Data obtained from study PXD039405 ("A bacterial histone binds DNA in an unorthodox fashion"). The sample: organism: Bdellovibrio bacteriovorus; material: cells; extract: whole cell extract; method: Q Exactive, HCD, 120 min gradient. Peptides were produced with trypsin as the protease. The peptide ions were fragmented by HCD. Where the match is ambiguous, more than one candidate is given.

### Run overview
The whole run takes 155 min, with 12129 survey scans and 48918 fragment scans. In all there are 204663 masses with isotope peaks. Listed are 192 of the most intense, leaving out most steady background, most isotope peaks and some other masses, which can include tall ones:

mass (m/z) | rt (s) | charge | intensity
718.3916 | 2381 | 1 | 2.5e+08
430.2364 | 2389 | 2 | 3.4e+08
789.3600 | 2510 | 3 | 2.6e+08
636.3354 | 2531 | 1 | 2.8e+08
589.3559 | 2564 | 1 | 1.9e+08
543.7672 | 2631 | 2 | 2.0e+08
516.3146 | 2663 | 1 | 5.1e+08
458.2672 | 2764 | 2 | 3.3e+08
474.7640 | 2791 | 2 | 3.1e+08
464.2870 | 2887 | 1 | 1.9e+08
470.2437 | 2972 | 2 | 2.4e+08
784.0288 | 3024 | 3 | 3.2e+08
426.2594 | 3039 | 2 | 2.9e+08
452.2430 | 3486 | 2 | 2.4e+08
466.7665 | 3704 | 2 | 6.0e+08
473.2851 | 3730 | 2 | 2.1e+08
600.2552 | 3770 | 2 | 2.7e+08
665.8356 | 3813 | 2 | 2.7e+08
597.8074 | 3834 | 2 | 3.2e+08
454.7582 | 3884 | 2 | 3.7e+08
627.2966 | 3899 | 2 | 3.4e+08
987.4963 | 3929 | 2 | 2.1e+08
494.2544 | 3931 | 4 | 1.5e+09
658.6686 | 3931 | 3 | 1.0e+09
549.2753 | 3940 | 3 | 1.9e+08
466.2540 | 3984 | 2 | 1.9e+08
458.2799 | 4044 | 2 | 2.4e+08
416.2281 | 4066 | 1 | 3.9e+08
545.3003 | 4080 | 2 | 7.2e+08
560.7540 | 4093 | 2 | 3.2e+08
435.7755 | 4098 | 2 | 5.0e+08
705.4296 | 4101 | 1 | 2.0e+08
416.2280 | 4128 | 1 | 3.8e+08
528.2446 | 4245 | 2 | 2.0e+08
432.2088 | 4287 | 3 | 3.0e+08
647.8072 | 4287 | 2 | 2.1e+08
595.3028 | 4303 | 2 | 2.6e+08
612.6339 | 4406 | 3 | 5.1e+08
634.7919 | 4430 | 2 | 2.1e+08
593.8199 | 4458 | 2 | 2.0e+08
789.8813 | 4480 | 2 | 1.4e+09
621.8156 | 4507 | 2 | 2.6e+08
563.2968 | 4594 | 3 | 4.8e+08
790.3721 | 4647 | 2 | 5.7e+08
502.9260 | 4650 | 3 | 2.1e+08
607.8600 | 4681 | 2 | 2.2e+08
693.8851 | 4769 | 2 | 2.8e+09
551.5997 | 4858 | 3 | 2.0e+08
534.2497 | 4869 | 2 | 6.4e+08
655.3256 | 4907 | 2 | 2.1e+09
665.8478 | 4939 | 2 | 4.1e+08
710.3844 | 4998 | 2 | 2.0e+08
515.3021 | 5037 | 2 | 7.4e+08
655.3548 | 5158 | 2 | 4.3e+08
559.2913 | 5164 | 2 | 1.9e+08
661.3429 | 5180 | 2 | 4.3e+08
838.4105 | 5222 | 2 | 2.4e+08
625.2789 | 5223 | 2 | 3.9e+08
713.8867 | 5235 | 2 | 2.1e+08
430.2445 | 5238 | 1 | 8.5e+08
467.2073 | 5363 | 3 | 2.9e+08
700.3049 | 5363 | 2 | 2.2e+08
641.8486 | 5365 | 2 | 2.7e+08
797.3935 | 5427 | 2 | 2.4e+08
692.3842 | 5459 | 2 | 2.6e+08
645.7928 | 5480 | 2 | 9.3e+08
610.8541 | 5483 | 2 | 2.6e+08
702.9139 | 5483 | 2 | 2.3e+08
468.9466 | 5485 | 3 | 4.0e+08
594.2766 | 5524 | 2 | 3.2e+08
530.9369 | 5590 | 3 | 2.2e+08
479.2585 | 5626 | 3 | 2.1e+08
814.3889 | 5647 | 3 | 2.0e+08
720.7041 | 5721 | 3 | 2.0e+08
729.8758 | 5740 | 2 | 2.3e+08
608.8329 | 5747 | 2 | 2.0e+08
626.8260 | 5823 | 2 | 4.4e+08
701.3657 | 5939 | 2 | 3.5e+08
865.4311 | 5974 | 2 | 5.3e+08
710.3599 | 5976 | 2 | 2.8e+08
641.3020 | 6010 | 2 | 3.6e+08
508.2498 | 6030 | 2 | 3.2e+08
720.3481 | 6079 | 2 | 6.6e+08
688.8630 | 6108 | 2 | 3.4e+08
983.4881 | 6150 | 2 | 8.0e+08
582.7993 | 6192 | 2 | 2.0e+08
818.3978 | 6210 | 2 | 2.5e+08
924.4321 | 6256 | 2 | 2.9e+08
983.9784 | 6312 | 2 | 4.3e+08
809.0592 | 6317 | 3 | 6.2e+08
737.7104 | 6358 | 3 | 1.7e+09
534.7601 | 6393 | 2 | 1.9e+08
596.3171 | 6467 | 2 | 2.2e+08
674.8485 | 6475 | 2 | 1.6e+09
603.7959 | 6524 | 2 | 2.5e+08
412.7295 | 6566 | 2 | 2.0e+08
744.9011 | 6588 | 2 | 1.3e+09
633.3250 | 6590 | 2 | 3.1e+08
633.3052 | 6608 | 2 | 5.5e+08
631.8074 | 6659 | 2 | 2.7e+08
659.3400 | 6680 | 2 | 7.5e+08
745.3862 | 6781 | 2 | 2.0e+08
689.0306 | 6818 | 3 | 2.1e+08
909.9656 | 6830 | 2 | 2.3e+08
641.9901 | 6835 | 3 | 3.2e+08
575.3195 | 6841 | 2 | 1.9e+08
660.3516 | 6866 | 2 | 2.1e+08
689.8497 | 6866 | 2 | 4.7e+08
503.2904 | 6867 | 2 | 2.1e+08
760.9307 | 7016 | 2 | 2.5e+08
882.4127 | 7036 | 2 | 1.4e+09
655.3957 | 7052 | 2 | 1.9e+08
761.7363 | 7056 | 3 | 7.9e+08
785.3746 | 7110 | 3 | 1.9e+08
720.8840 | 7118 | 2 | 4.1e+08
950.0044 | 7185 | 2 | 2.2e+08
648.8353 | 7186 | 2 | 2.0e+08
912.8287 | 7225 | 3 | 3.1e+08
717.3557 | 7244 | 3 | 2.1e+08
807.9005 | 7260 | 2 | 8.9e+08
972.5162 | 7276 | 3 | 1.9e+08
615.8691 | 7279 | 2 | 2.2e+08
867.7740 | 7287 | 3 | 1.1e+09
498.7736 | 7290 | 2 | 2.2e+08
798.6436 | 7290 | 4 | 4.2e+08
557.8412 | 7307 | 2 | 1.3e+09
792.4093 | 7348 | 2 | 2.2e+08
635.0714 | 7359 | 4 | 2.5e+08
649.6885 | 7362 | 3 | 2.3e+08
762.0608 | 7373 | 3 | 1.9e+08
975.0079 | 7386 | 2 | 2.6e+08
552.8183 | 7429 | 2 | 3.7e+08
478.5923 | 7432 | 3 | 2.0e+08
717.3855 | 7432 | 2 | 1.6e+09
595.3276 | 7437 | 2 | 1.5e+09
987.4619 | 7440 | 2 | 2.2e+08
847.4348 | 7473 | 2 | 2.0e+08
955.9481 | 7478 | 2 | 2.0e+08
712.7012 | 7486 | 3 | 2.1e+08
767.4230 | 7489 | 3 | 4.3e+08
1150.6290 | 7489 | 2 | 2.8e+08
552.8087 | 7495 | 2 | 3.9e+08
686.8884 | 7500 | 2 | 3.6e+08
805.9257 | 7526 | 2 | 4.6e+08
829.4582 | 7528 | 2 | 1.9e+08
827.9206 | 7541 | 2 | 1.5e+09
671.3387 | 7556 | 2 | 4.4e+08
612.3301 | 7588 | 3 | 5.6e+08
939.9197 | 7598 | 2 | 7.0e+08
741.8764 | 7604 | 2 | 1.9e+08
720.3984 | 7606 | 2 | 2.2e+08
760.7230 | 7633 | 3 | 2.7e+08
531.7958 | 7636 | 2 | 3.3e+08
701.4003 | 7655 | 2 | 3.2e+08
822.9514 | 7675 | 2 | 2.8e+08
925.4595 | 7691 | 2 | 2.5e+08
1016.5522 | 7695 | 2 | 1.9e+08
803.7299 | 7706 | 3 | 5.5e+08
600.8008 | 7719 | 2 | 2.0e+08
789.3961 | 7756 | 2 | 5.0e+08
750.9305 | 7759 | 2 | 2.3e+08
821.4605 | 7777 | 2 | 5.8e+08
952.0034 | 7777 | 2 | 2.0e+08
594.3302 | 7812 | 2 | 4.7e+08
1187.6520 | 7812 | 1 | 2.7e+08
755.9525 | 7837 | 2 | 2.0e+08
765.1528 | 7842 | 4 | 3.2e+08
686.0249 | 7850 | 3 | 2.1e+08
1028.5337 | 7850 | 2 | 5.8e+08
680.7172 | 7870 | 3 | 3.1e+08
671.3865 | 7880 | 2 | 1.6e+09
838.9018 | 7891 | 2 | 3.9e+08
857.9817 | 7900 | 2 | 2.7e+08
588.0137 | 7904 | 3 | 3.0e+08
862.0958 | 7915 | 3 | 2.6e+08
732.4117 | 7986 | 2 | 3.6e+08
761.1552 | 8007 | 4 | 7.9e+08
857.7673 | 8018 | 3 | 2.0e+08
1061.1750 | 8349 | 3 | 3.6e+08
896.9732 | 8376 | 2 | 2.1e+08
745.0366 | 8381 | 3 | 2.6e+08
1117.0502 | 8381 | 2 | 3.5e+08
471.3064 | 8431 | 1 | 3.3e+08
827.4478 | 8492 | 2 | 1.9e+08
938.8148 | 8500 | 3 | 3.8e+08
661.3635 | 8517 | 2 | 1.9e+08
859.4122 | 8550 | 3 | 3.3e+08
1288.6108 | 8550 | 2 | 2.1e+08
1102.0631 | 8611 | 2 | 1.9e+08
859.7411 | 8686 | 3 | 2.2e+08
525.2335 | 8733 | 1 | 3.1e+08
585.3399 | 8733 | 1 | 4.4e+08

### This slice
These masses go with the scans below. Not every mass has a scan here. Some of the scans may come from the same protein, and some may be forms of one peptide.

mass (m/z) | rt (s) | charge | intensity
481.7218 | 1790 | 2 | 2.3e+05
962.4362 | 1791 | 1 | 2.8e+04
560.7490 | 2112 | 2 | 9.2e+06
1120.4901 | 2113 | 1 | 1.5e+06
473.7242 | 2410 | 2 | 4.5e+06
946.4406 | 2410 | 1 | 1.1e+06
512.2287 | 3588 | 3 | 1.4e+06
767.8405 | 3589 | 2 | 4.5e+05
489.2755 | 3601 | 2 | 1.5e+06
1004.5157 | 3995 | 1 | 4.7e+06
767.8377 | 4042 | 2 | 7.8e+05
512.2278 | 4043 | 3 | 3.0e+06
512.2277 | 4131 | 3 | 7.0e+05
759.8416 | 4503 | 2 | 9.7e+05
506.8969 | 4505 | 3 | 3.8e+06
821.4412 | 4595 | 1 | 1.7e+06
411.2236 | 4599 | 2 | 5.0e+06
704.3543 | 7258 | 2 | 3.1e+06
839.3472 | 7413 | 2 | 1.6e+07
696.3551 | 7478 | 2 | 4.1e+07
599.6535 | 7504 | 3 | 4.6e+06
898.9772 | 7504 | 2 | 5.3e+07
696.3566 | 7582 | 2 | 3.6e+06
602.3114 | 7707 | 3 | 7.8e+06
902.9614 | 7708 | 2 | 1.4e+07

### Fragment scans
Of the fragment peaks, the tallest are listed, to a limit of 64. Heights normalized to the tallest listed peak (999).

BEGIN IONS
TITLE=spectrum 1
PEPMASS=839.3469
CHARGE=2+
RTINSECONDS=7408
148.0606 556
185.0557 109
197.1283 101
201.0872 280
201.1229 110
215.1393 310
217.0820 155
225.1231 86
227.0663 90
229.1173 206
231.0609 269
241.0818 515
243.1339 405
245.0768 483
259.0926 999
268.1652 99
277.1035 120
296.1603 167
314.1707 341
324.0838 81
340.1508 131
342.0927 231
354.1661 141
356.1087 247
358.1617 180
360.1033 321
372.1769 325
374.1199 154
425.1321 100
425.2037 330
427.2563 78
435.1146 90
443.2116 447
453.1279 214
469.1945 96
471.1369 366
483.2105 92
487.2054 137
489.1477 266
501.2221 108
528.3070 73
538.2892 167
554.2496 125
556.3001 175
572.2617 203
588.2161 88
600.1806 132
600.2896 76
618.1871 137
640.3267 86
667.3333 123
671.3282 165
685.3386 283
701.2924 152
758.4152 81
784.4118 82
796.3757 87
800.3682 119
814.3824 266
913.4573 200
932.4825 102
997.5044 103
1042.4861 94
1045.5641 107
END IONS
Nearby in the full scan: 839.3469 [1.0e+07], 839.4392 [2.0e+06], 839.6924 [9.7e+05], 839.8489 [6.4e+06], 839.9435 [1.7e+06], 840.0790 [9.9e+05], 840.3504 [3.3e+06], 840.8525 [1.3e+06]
Peptide call: ELAELEEVEEDDEE
Confidence: confident
Interpreted peaks:
y1	148.06
int. AE	201.09
int. EV-CO	201.12
a2	215.14
int. ED-CO	217.08
b2-H2O	225.12
int. ED-H2O	227.07
int. EV	229.12
int. DD	231.06
b2	243.13
int. ED	245.08
y2-H2O	259.09
y2	277.10
b3-H2O	296.16
b3	314.17
int. EEV-H2O	340.15
int. EDD-H2O	342.09
int. ELE-H2O	354.17
int. EEV	358.16
int. EDD	360.10
int. ELE	372.18
y3-H2O	374.12
b4-H2O	425.20
int. LAEL	427.26
b4	443.21
int. EEVE	487.21
y4-H2O	489.15
int. ELEE	501.22
b5-H2O	538.29
b5	556.30
y5-H2O	618.19
b6-H2O	667.33
b6	685.34
b7-H2O	796.38
b7	814.38
b8	913.46
b9	1042.49

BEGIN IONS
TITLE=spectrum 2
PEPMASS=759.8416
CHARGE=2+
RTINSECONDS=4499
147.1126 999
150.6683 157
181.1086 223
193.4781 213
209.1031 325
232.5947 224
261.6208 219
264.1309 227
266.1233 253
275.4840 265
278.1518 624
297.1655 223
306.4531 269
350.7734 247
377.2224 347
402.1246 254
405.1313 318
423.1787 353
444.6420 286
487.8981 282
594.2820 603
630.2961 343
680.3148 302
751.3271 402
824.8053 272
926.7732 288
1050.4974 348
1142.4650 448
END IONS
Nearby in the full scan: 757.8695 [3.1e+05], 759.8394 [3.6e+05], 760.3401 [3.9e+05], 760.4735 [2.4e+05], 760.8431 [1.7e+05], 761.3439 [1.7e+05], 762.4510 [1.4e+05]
Peptide call: EMAHQELGMDVMK
Confidence: confident
Interpreted peaks:
y1	147.11
int. AH-CO	181.11
int. AH	209.10
int. HQ	266.12
y2	278.15
y3	377.22
y10 2+	594.28
y6	680.31
p-NH3 2+	751.33
y9	1050.50
b10	1142.47

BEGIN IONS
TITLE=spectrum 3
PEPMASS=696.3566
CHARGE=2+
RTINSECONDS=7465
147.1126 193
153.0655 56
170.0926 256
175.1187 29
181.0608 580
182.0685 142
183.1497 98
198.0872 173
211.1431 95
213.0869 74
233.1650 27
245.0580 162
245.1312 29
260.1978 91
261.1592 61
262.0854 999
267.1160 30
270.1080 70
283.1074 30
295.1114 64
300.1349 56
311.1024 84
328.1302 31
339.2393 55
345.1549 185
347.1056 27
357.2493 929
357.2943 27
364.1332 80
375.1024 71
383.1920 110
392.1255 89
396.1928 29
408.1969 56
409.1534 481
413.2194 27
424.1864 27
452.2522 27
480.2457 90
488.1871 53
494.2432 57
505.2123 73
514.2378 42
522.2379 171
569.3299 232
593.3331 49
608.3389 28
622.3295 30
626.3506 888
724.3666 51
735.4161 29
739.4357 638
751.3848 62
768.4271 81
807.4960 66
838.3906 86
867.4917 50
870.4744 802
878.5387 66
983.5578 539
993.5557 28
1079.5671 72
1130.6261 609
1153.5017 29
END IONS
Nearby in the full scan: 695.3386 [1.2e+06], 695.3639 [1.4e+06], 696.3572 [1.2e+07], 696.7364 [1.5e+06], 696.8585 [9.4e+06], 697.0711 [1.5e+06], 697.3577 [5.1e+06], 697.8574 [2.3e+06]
Peptide call: NM[+15.9949]FLMLGPDPLK
Confidence: confident
Interpreted peaks:
y1	147.11
int. PL-CO	183.15
b2-CH4SO	198.09
int. PL	211.14
int. PD	213.09
int. FL-CO	233.17
b2-NH3	245.06
int. LM	245.13
y2	260.20
int. FL	261.16
b2	262.09
int. M[+15.9949]F-CO	267.12
int. GPD	270.11
int. M[+15.9949]F	295.11
y3-H2O	339.24
b3-CH4SO	345.15
y3	357.25
int. LGPD	383.19
b3-NH3	392.13
int. M[+15.9949]FL	408.20
b3	409.15
a4	494.24
b4-NH3	505.21
b4	522.24
y5	569.33
y6-H2O	608.34
y6	626.35
y7	739.44
y8	870.47
y9	983.56
y10	1130.63

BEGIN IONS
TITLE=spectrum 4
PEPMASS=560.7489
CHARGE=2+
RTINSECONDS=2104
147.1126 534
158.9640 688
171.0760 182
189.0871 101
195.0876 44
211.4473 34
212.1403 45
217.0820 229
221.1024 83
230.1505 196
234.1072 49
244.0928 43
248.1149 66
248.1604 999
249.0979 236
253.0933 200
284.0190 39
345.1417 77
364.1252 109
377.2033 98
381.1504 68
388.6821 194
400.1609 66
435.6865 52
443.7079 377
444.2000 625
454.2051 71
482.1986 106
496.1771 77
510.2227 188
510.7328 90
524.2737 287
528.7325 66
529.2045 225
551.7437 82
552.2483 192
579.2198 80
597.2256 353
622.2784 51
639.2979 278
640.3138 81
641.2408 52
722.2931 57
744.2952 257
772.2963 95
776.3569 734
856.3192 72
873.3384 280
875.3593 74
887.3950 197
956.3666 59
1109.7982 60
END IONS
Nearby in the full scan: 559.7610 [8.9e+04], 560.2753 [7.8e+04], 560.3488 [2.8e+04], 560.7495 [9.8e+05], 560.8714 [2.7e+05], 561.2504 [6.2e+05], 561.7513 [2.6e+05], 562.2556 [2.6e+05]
Peptide call: TDQHDFETK
Confidence: confident
Interpreted peaks:
y1	147.11
a2	189.09
b2	217.08
y2-H2O	230.15
int. DQ	244.09
y2	248.16
int. HD	253.09
b3	345.14
y3	377.20
int. DQH	381.15
y6 2+	388.68
int. HDF	400.16
y7-H2O 2+	443.71
y7-NH3 2+	444.20
a4	454.21
b4	482.20
int. DQHD	496.18
y8 2+	510.22
y4	524.27
int. HDFE	529.20
p-H2O 2+	551.74
b5-H2O	579.22
b5	597.23
y5	639.30
b6	744.30
y6	776.36
b7	873.34
y7-NH3	887.40
b8-H2O	956.37

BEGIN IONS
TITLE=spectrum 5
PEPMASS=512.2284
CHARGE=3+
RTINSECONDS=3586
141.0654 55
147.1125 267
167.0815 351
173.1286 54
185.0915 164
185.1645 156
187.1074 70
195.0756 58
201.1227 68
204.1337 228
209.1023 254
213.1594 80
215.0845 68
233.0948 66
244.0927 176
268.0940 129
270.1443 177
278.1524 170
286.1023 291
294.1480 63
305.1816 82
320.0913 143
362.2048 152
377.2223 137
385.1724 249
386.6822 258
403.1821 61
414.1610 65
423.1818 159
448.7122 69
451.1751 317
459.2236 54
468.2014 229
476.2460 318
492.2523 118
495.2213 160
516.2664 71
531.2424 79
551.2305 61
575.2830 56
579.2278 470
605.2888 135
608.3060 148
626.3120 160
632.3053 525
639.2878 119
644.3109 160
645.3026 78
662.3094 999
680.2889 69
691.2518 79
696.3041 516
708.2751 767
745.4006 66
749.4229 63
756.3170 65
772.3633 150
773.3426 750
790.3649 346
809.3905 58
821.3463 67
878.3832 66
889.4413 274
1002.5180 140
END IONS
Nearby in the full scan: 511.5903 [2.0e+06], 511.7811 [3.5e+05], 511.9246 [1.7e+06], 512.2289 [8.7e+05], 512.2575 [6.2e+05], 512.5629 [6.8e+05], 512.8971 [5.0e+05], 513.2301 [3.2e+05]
Relative to scan 2, the neutral mass is about 15.99 Da heavier. Shared peaks include that scan's y1, y2 and y3. Moved by the same mass: scan 2's y6 to 696.30.
Peptide call: EMAHQELGM[+15.9949]DVMK
Confidence: confident
Interpreted peaks:
y1	147.11
a2	233.09
y2	278.15
int. GM[+15.9949]D	320.09
y3	377.22
b4-H2O	451.18
int. MAHQ	468.20
y4	492.25
y5-CH4SO	575.28
b5-H2O	579.23
y6-CH4SO	632.31
y5	639.29
y6	696.30
b6-H2O	708.28
y7	809.39
b7-H2O	821.35
b8-H2O	878.38
Probable second peptide in the scan: GADSTVLVQGENGTGK (3+), giving y2 204.13, b3 244.09, y3 305.18, y4 362.20, y5 476.25, b6 531.24, y6 605.29, y7 662.31, y8 790.36, y9 889.44, y10 1002.52

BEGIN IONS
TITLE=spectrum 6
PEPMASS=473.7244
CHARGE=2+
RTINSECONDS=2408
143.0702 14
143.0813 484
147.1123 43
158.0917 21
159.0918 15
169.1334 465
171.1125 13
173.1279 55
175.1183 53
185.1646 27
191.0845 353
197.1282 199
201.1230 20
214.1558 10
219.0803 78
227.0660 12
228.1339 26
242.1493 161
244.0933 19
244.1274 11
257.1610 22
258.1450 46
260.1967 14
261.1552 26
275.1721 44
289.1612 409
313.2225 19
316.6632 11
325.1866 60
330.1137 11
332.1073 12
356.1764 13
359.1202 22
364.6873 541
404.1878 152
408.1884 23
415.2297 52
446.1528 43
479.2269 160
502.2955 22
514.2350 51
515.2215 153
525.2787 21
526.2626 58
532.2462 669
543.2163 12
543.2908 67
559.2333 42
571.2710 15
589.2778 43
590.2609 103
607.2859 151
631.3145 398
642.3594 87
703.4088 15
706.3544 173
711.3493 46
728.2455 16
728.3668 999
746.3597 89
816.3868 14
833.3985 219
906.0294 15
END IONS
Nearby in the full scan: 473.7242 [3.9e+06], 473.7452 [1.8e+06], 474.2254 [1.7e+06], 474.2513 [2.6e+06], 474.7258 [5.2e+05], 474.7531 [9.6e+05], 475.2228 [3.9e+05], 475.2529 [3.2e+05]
Peptide call: SMPVQDGGR
Confidence: confident
Interpreted peaks:
y1-NH3	158.09
int. PV-CO	169.13
y1	175.12
a2	191.08
int. PV	197.13
b2	219.08
int. VQ	228.13
int. QD	244.09
y3	289.16
int. PVQ	325.19
y7-NH3 2+	356.18
y7 2+	364.69
y4	404.19
y5-H2O	514.24
y5-NH3	515.22
y5	532.25
y6	631.31
y7	728.37
Probable second peptide in the scan: AGLVQAM[+15.9949]NK (2+), giving y1 147.11, b3 242.15, y2 261.16, y3 408.19, y4 479.23, y5 607.29, y6 706.35

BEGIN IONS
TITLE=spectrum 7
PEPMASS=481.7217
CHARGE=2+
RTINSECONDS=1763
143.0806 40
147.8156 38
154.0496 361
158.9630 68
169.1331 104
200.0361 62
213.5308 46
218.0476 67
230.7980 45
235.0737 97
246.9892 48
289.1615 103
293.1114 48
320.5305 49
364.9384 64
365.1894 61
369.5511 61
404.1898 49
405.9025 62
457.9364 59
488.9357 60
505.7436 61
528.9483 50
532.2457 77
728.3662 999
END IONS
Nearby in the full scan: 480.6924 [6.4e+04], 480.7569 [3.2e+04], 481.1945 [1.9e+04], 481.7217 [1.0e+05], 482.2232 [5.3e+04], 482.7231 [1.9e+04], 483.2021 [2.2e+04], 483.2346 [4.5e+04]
Relative to scan 6, the neutral mass is about 15.99 Da heavier. Recurring here: that scan's y3, y4, y5 and y7. Moved by the same mass: scan 6's b2 to 235.07.
Peptide call: SM[+15.9949]PVQDGGR
Confidence: confident
Interpreted peaks:
b2	235.07
y3	289.16
y4	404.19
y5	532.25
y7	728.37

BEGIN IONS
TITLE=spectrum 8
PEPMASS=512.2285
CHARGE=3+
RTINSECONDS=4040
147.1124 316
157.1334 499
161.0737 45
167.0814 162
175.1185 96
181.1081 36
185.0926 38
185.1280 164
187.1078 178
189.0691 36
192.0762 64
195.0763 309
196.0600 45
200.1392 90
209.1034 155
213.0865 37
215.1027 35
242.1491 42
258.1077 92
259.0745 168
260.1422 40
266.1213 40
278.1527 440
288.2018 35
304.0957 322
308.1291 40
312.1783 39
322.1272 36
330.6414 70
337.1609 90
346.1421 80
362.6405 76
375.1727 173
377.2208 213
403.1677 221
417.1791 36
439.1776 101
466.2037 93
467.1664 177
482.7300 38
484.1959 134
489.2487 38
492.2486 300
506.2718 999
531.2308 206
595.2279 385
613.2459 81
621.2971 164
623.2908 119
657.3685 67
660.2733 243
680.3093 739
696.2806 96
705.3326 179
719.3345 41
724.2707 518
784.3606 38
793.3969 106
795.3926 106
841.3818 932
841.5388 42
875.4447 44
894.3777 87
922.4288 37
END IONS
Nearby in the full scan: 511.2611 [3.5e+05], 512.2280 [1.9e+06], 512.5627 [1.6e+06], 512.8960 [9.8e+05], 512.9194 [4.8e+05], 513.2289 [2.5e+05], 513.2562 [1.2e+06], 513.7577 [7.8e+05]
Same precursor as scan 5, but 8 min later. A modification may sit on another residue here, which would move the fragments between the two sites. Shared peaks include that scan's y1, y2, y3 and y4.
Peptide call: EM[+15.9949]AHQELGMDVMK
Confidence: confident
Interpreted peaks:
y1	147.11
b2-CH4SO	213.09
b2-H2O	259.07
y2-H2O	260.14
y2	278.15
int. GMD	304.10
int. AHQ	337.16
int. MDV	346.14
b6-H2O 2+	362.64
y3	377.22
int. LGMD	417.18
int. AHQE	466.20
b4-H2O	467.17
int. M[+15.9949]AHQ	484.20
y4	492.25
b5-H2O	595.23
b5	613.25
y5	623.29
y6	680.31
b6-H2O	724.27
y7	793.40
b8-H2O	894.38
y8	922.43

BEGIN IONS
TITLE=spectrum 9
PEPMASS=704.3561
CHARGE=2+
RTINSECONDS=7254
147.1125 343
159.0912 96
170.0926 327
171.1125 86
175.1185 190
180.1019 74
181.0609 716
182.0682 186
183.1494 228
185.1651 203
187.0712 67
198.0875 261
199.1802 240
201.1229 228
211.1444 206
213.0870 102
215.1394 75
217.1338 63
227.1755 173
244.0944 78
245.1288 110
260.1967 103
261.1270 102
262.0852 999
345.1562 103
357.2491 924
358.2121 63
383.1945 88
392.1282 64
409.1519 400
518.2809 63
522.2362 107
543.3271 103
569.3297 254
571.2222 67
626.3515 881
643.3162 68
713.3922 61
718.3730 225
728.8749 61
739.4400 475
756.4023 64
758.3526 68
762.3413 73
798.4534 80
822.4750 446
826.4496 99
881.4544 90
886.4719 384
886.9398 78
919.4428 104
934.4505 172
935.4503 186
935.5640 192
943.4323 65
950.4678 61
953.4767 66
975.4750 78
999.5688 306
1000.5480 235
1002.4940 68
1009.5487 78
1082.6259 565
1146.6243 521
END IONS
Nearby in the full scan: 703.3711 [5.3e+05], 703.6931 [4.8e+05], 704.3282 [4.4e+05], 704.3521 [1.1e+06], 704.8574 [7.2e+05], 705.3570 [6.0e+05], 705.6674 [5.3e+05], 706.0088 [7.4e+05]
Against scan 3, the neutral mass is about 16.00 Da heavier. Recurring here: scan 3's b3, b4, y1, y2, y3, y5, y6 and y7. Shifted by that mass: that scan's y8 to 886.47, y10 to 1146.62.
Peptide call: NM[+15.9949]FLM[+15.9949]LGPDPLK
Confidence: confident
Interpreted peaks:
y1	147.11
int. LG	171.11
int. PL-CO	183.15
b2-CH4SO	198.09
int. PL	211.14
int. PD	213.09
y2	260.20
int. LM[+15.9949]	261.13
b2	262.09
b3-CH4SO	345.16
y3	357.25
int. LGPD	383.19
b3-NH3	392.13
b3	409.15
b4	522.24
y5	569.33
y6	626.35
y7	739.44
y8-CH4SO	822.48
y8	886.47
y10-CH4SO	1082.63
y10	1146.62

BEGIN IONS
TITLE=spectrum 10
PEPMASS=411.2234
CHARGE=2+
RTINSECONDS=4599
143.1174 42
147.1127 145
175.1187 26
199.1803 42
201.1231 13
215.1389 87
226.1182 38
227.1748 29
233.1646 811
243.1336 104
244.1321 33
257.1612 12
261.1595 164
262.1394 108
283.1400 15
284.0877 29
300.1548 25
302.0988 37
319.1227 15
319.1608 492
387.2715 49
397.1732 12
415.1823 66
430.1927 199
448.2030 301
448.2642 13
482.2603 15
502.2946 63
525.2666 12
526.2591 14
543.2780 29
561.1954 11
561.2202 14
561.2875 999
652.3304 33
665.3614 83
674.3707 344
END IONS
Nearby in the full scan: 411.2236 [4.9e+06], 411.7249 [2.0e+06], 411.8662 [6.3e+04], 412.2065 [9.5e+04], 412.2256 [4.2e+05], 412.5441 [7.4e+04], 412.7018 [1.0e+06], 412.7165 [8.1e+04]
Peptide call: FLLEGDK
Confidence: confident
Interpreted peaks:
y1	147.11
int. LL-CO	199.18
int. LE-CO	215.14
int. LL	227.17
a2	233.16
int. LE	243.13
y2-H2O	244.13
b2	261.16
y2	262.14
int. EGD-H2O	284.09
int. LEG	300.15
int. EGD	302.10
y3	319.16
int. LEGD	415.18
y4-H2O	430.19
y4	448.20
y5-H2O	543.28
y5	561.29
y6	674.37

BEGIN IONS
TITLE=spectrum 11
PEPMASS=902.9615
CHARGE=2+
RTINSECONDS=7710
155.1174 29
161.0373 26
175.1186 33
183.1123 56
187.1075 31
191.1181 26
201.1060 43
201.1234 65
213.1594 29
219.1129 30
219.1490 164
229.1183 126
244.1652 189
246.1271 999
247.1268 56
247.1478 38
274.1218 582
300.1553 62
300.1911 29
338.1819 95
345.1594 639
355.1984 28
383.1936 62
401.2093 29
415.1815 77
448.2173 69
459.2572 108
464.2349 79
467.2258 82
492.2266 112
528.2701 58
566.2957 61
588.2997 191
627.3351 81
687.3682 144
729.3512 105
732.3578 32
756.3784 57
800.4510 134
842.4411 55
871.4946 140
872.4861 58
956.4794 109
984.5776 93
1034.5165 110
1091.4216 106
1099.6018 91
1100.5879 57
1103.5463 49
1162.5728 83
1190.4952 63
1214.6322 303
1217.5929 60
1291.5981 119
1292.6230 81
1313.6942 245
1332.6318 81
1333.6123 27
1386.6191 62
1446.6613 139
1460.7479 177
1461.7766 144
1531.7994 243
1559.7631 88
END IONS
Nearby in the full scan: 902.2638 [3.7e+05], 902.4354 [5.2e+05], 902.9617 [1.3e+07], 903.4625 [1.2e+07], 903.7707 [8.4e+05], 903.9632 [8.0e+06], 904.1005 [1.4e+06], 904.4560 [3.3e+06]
Peptide call: C[+57.0215]IAFVDDLALVESQPK
Confidence: confident
Interpreted peaks:
int. AF-CO	191.12
int. DL-CO	201.12
int. LV	213.16
int. AF	219.11
int. DL	229.12
y2	244.17
a2	246.13
b2	274.12
int. DLA	300.16
b3	345.16
y3-NH3	355.20
int. DDLA	415.18
y4	459.26
a4	464.23
b4	492.23
y5	588.30
y6	687.37
y7	800.45
y8	871.49
y9	984.58
y10	1099.60
y11	1214.63
y12	1313.69
y14	1531.80
Probable second peptide in the scan: FVLNDNFNLYVEYR (2+), giving y1 175.12, y2 338.18, y3 467.23, y4 566.30, y6 842.44, y7 956.48, y8 1103.55, y9 1217.59, y10 1332.63, y11 1446.66

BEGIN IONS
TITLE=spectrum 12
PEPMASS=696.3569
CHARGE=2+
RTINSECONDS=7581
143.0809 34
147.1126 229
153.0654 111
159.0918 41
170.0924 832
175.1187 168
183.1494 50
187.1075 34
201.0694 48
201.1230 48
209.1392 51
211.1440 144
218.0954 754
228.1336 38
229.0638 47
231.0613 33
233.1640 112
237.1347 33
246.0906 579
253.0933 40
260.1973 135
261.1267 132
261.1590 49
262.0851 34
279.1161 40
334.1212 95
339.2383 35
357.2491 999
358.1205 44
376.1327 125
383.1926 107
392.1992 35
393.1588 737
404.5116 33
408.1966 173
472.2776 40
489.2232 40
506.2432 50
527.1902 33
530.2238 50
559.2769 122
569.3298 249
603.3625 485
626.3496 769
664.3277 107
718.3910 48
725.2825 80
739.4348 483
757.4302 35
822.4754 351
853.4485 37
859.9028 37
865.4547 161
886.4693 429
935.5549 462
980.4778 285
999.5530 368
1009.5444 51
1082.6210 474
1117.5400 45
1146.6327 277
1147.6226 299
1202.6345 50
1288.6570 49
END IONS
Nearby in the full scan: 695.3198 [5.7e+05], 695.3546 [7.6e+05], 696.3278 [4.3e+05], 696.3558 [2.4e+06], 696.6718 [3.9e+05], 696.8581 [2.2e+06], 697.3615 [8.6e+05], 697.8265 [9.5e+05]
The same precursor as scan 3, but 2 min later. A modification may sit on another residue here, which would move the fragments between the two sites. Shared peaks include that scan's y1, y2, y3, y5, y6 and y7.
Peptide call: NMFLM[+15.9949]LGPDPLK
Confidence: confident
Interpreted peaks:
y1	147.11
int. PL-CO	183.15
int. PL	211.14
a2	218.10
b2-NH3	229.06
int. FL-CO	233.16
b2	246.09
y2	260.20
int. LM[+15.9949]	261.13
int. FL	261.16
int. MF	279.12
y3-H2O	339.24
y3	357.25
b3-NH3	376.13
int. LGPD	383.19
int. MFL	392.20
b3	393.16
int. FLM[+15.9949]	408.20
y4	472.28
b4	506.24
y5	569.33
y6	626.35
y7	739.43
y8-CH4SO	822.48
y8	886.47
y9-CH4SO	935.55
y9	999.55
y10-CH4SO	1082.62
y10	1146.63

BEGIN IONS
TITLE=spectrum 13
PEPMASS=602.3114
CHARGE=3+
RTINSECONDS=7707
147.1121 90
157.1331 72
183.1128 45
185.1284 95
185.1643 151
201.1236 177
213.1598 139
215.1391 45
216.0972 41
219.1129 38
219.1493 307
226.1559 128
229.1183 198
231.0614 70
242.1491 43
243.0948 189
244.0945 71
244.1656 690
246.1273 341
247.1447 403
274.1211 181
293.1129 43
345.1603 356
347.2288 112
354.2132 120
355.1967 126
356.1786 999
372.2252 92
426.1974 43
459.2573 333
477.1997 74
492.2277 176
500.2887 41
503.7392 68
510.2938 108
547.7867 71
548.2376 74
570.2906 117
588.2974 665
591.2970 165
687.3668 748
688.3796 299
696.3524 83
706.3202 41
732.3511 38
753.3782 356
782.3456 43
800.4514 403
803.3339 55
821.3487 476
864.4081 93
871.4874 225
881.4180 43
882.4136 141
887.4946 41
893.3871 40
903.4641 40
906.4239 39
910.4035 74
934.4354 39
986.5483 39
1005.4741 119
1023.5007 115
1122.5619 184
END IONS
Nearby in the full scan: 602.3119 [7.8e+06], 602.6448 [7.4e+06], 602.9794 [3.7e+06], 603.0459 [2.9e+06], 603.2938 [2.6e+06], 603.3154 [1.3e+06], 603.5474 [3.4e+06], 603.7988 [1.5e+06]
Same neutral mass as scan 11, at another charge and at about the same time. Shared peaks include scan 11's b3, b4, y2, y4, y5, y6, y7 and y8.
Peptide call: C[+57.0215]IAFVDDLALVESQPK
Confidence: confident
Interpreted peaks:
y1	147.11
int. IA-CO	157.13
int. IA	185.13
int. LV-CO	185.16
int. DL-CO	201.12
int. LV	213.16
int. SQ	216.10
int. AF	219.11
int. FV-CO	219.15
y2-H2O	226.16
int. DL	229.12
int. DD	231.06
y2	244.17
a2	246.13
int. FV	247.14
b2	274.12
b3	345.16
y3-H2O	354.21
y3-NH3	355.20
y3	372.23
y4	459.26
int. FVDD	477.20
b4	492.23
y5-H2O	570.29
y5	588.30
b5	591.30
y6	687.37
b6	706.32
y7	800.45
b7-H2O	803.33
b7	821.35
y8	871.49
b8	934.44
b9	1005.47

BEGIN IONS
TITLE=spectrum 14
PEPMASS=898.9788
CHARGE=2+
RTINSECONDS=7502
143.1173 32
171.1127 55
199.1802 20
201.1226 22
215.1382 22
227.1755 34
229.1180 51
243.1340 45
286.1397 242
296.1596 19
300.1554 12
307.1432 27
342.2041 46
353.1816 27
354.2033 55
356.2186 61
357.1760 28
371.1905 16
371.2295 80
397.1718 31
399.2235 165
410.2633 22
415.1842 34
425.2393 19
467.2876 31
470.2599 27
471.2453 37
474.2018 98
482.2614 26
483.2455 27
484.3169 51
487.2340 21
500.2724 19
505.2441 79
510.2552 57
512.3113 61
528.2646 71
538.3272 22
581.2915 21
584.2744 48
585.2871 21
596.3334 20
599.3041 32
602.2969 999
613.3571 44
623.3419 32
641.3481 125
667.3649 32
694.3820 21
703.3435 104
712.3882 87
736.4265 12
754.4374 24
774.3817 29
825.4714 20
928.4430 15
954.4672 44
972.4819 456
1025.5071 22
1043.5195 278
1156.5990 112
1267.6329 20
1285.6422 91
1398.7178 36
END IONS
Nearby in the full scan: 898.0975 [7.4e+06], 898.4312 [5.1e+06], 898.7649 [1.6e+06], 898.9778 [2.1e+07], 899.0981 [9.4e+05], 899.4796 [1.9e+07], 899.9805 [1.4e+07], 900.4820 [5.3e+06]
Peptide call: GLDLLEIAPTATPPTC[+57.0215]K
Confidence: confident
Interpreted peaks:
a2	143.12
b2	171.11
int. LL-CO	199.18
int. LD-CO	201.12
int. LE-CO	215.14
int. LL	227.18
int. LD	229.12
int. LE	243.13
b3	286.14
int. TPP	296.16
y2	307.14
int. LDL	342.20
int. LLE	356.22
int. PTAT	371.19
a4	371.23
b4	399.22
int. DLLE	471.25
y4-H2O	487.23
y4	505.24
b5	512.31
y5	602.30
a6	613.36
b6-H2O	623.34
b6	641.35
y6	703.34
b7-H2O	736.43
b7	754.44
y7	774.38
b8	825.47
y9-H2O	954.47
y9	972.48
y10-H2O	1025.51
y10	1043.52
y11	1156.60
y12-H2O	1267.63
y12	1285.64
y13	1398.72

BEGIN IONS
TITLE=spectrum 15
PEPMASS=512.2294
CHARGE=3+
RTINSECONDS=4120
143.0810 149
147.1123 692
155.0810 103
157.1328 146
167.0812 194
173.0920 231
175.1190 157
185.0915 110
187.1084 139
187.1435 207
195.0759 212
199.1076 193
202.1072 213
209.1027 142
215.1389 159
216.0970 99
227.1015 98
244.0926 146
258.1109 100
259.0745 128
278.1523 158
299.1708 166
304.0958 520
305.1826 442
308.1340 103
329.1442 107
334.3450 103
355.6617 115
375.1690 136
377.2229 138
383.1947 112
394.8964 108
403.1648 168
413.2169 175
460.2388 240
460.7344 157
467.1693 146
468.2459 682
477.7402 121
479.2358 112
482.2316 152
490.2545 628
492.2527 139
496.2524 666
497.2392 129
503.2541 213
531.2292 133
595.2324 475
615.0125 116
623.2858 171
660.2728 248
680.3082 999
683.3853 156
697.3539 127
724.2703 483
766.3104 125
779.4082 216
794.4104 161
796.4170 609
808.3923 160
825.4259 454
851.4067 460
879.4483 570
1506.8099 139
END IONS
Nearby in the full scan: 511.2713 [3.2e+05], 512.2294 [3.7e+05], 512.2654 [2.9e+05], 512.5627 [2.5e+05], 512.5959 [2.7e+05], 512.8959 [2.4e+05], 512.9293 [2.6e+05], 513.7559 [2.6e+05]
The same precursor as scan 8. Shared peaks include scan 8's y1, y2, y3, y5 and y6.
Peptide call: EM[+15.9949]AHQELGMDVMK
Confidence: confident
Interpreted peaks:
y1	147.11
b2-H2O	259.07
y2	278.15
int. GMD	304.10
y3	377.22
int. GMDV	403.16
b4-H2O	467.17
b5-H2O	595.23
y5	623.29
y6	680.31
b6-H2O	724.27

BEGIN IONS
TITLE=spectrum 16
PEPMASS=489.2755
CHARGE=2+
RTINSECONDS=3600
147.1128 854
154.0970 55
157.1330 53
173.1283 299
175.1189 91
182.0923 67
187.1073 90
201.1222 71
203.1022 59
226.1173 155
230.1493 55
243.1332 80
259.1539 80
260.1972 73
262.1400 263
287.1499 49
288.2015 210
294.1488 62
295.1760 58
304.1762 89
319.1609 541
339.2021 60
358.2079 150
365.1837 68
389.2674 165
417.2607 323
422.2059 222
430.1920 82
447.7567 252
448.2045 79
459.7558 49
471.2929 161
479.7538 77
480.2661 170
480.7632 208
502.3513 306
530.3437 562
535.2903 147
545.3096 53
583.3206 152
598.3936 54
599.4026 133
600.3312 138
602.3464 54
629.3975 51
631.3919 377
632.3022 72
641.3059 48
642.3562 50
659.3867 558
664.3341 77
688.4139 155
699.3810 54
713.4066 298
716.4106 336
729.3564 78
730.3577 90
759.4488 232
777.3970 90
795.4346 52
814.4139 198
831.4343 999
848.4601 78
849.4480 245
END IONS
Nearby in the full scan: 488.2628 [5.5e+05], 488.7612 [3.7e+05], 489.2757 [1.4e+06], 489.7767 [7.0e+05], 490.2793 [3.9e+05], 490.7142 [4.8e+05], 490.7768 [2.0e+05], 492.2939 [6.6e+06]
Compared with scan 10, this peptide measures about 156.10 Da heavier. The peaks in common include that scan's y1, y2, y3 and y4. Shifted by that mass: that scan's b2 to 417.26 (b3 here).
Peptide call: RFLLEGDK
Confidence: confident
Interpreted peaks:
y1	147.11
int. LE	243.13
y2	262.14
b2-NH3	287.15
b2	304.18
y3	319.16
a3	389.27
b3	417.26
y4-H2O	430.19
y4	448.20
p-H2O 2+	480.27
p-NH3 2+	480.76
a4	502.35
b4	530.34
a5	631.39
b5-NH3	642.36
b5	659.39
a6	688.41
b6-NH3	699.38
b6	716.41
b7-NH3	814.41
b7	831.43

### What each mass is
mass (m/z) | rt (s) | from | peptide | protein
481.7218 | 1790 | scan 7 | SM[+15.9949]PVQDGGR | Probable cytochrome C-type biogenesis protein (Q6MMM1)
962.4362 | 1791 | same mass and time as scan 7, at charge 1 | SM[+15.9949]PVQDGGR | Probable cytochrome C-type biogenesis protein (Q6MMM1)
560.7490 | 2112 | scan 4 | TDQHDFETK | infC
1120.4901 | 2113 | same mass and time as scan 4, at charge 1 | TDQHDFETK | infC
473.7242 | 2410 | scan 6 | SMPVQDGGR | Probable cytochrome C-type biogenesis protein (Q6MMM1)
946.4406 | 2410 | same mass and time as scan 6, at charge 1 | SMPVQDGGR | Probable cytochrome C-type biogenesis protein (Q6MMM1)
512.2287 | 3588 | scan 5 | EMAHQELGM[+15.9949]DVMK | infC
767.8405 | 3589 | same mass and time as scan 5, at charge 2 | EMAHQELGM[+15.9949]DVMK | infC
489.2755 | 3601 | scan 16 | RFLLEGDK | infC
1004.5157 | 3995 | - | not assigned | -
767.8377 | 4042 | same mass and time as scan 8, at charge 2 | EM[+15.9949]AHQELGMDVMK | infC
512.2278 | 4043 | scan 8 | EM[+15.9949]AHQELGMDVMK | infC
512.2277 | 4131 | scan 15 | EM[+15.9949]AHQELGMDVMK | infC
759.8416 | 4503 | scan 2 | EMAHQELGMDVMK | infC
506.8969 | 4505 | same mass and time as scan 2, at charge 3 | EMAHQELGMDVMK | infC
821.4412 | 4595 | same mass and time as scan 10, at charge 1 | FLLEGDK | infC
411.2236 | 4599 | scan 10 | FLLEGDK | infC
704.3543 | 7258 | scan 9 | NM[+15.9949]FLM[+15.9949]LGPDPLK | infC
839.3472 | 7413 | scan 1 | ELAELEEVEEDDEE | infC
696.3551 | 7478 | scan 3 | NM[+15.9949]FLMLGPDPLK | infC
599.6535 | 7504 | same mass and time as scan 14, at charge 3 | GLDLLEIAPTATPPTC[+57.0215]K | infC
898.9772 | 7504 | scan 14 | GLDLLEIAPTATPPTC[+57.0215]K | infC
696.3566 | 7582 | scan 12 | NMFLM[+15.9949]LGPDPLK | infC
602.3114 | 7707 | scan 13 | C[+57.0215]IAFVDDLALVESQPK | infC
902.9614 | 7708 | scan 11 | C[+57.0215]IAFVDDLALVESQPK | infC

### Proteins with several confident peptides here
- Scans 1, 2, 3, 4, 5, 8, 9, 10, 11, 12, 13, 14, 15 and 16: 8 peptides of Translation initiation factor IF-3 (infC, Q6MMK9). These scans cover residues 18-34, 70-78, 84-91, 102-114, 116-131, 136-147 and 165-178 of its 178 residues.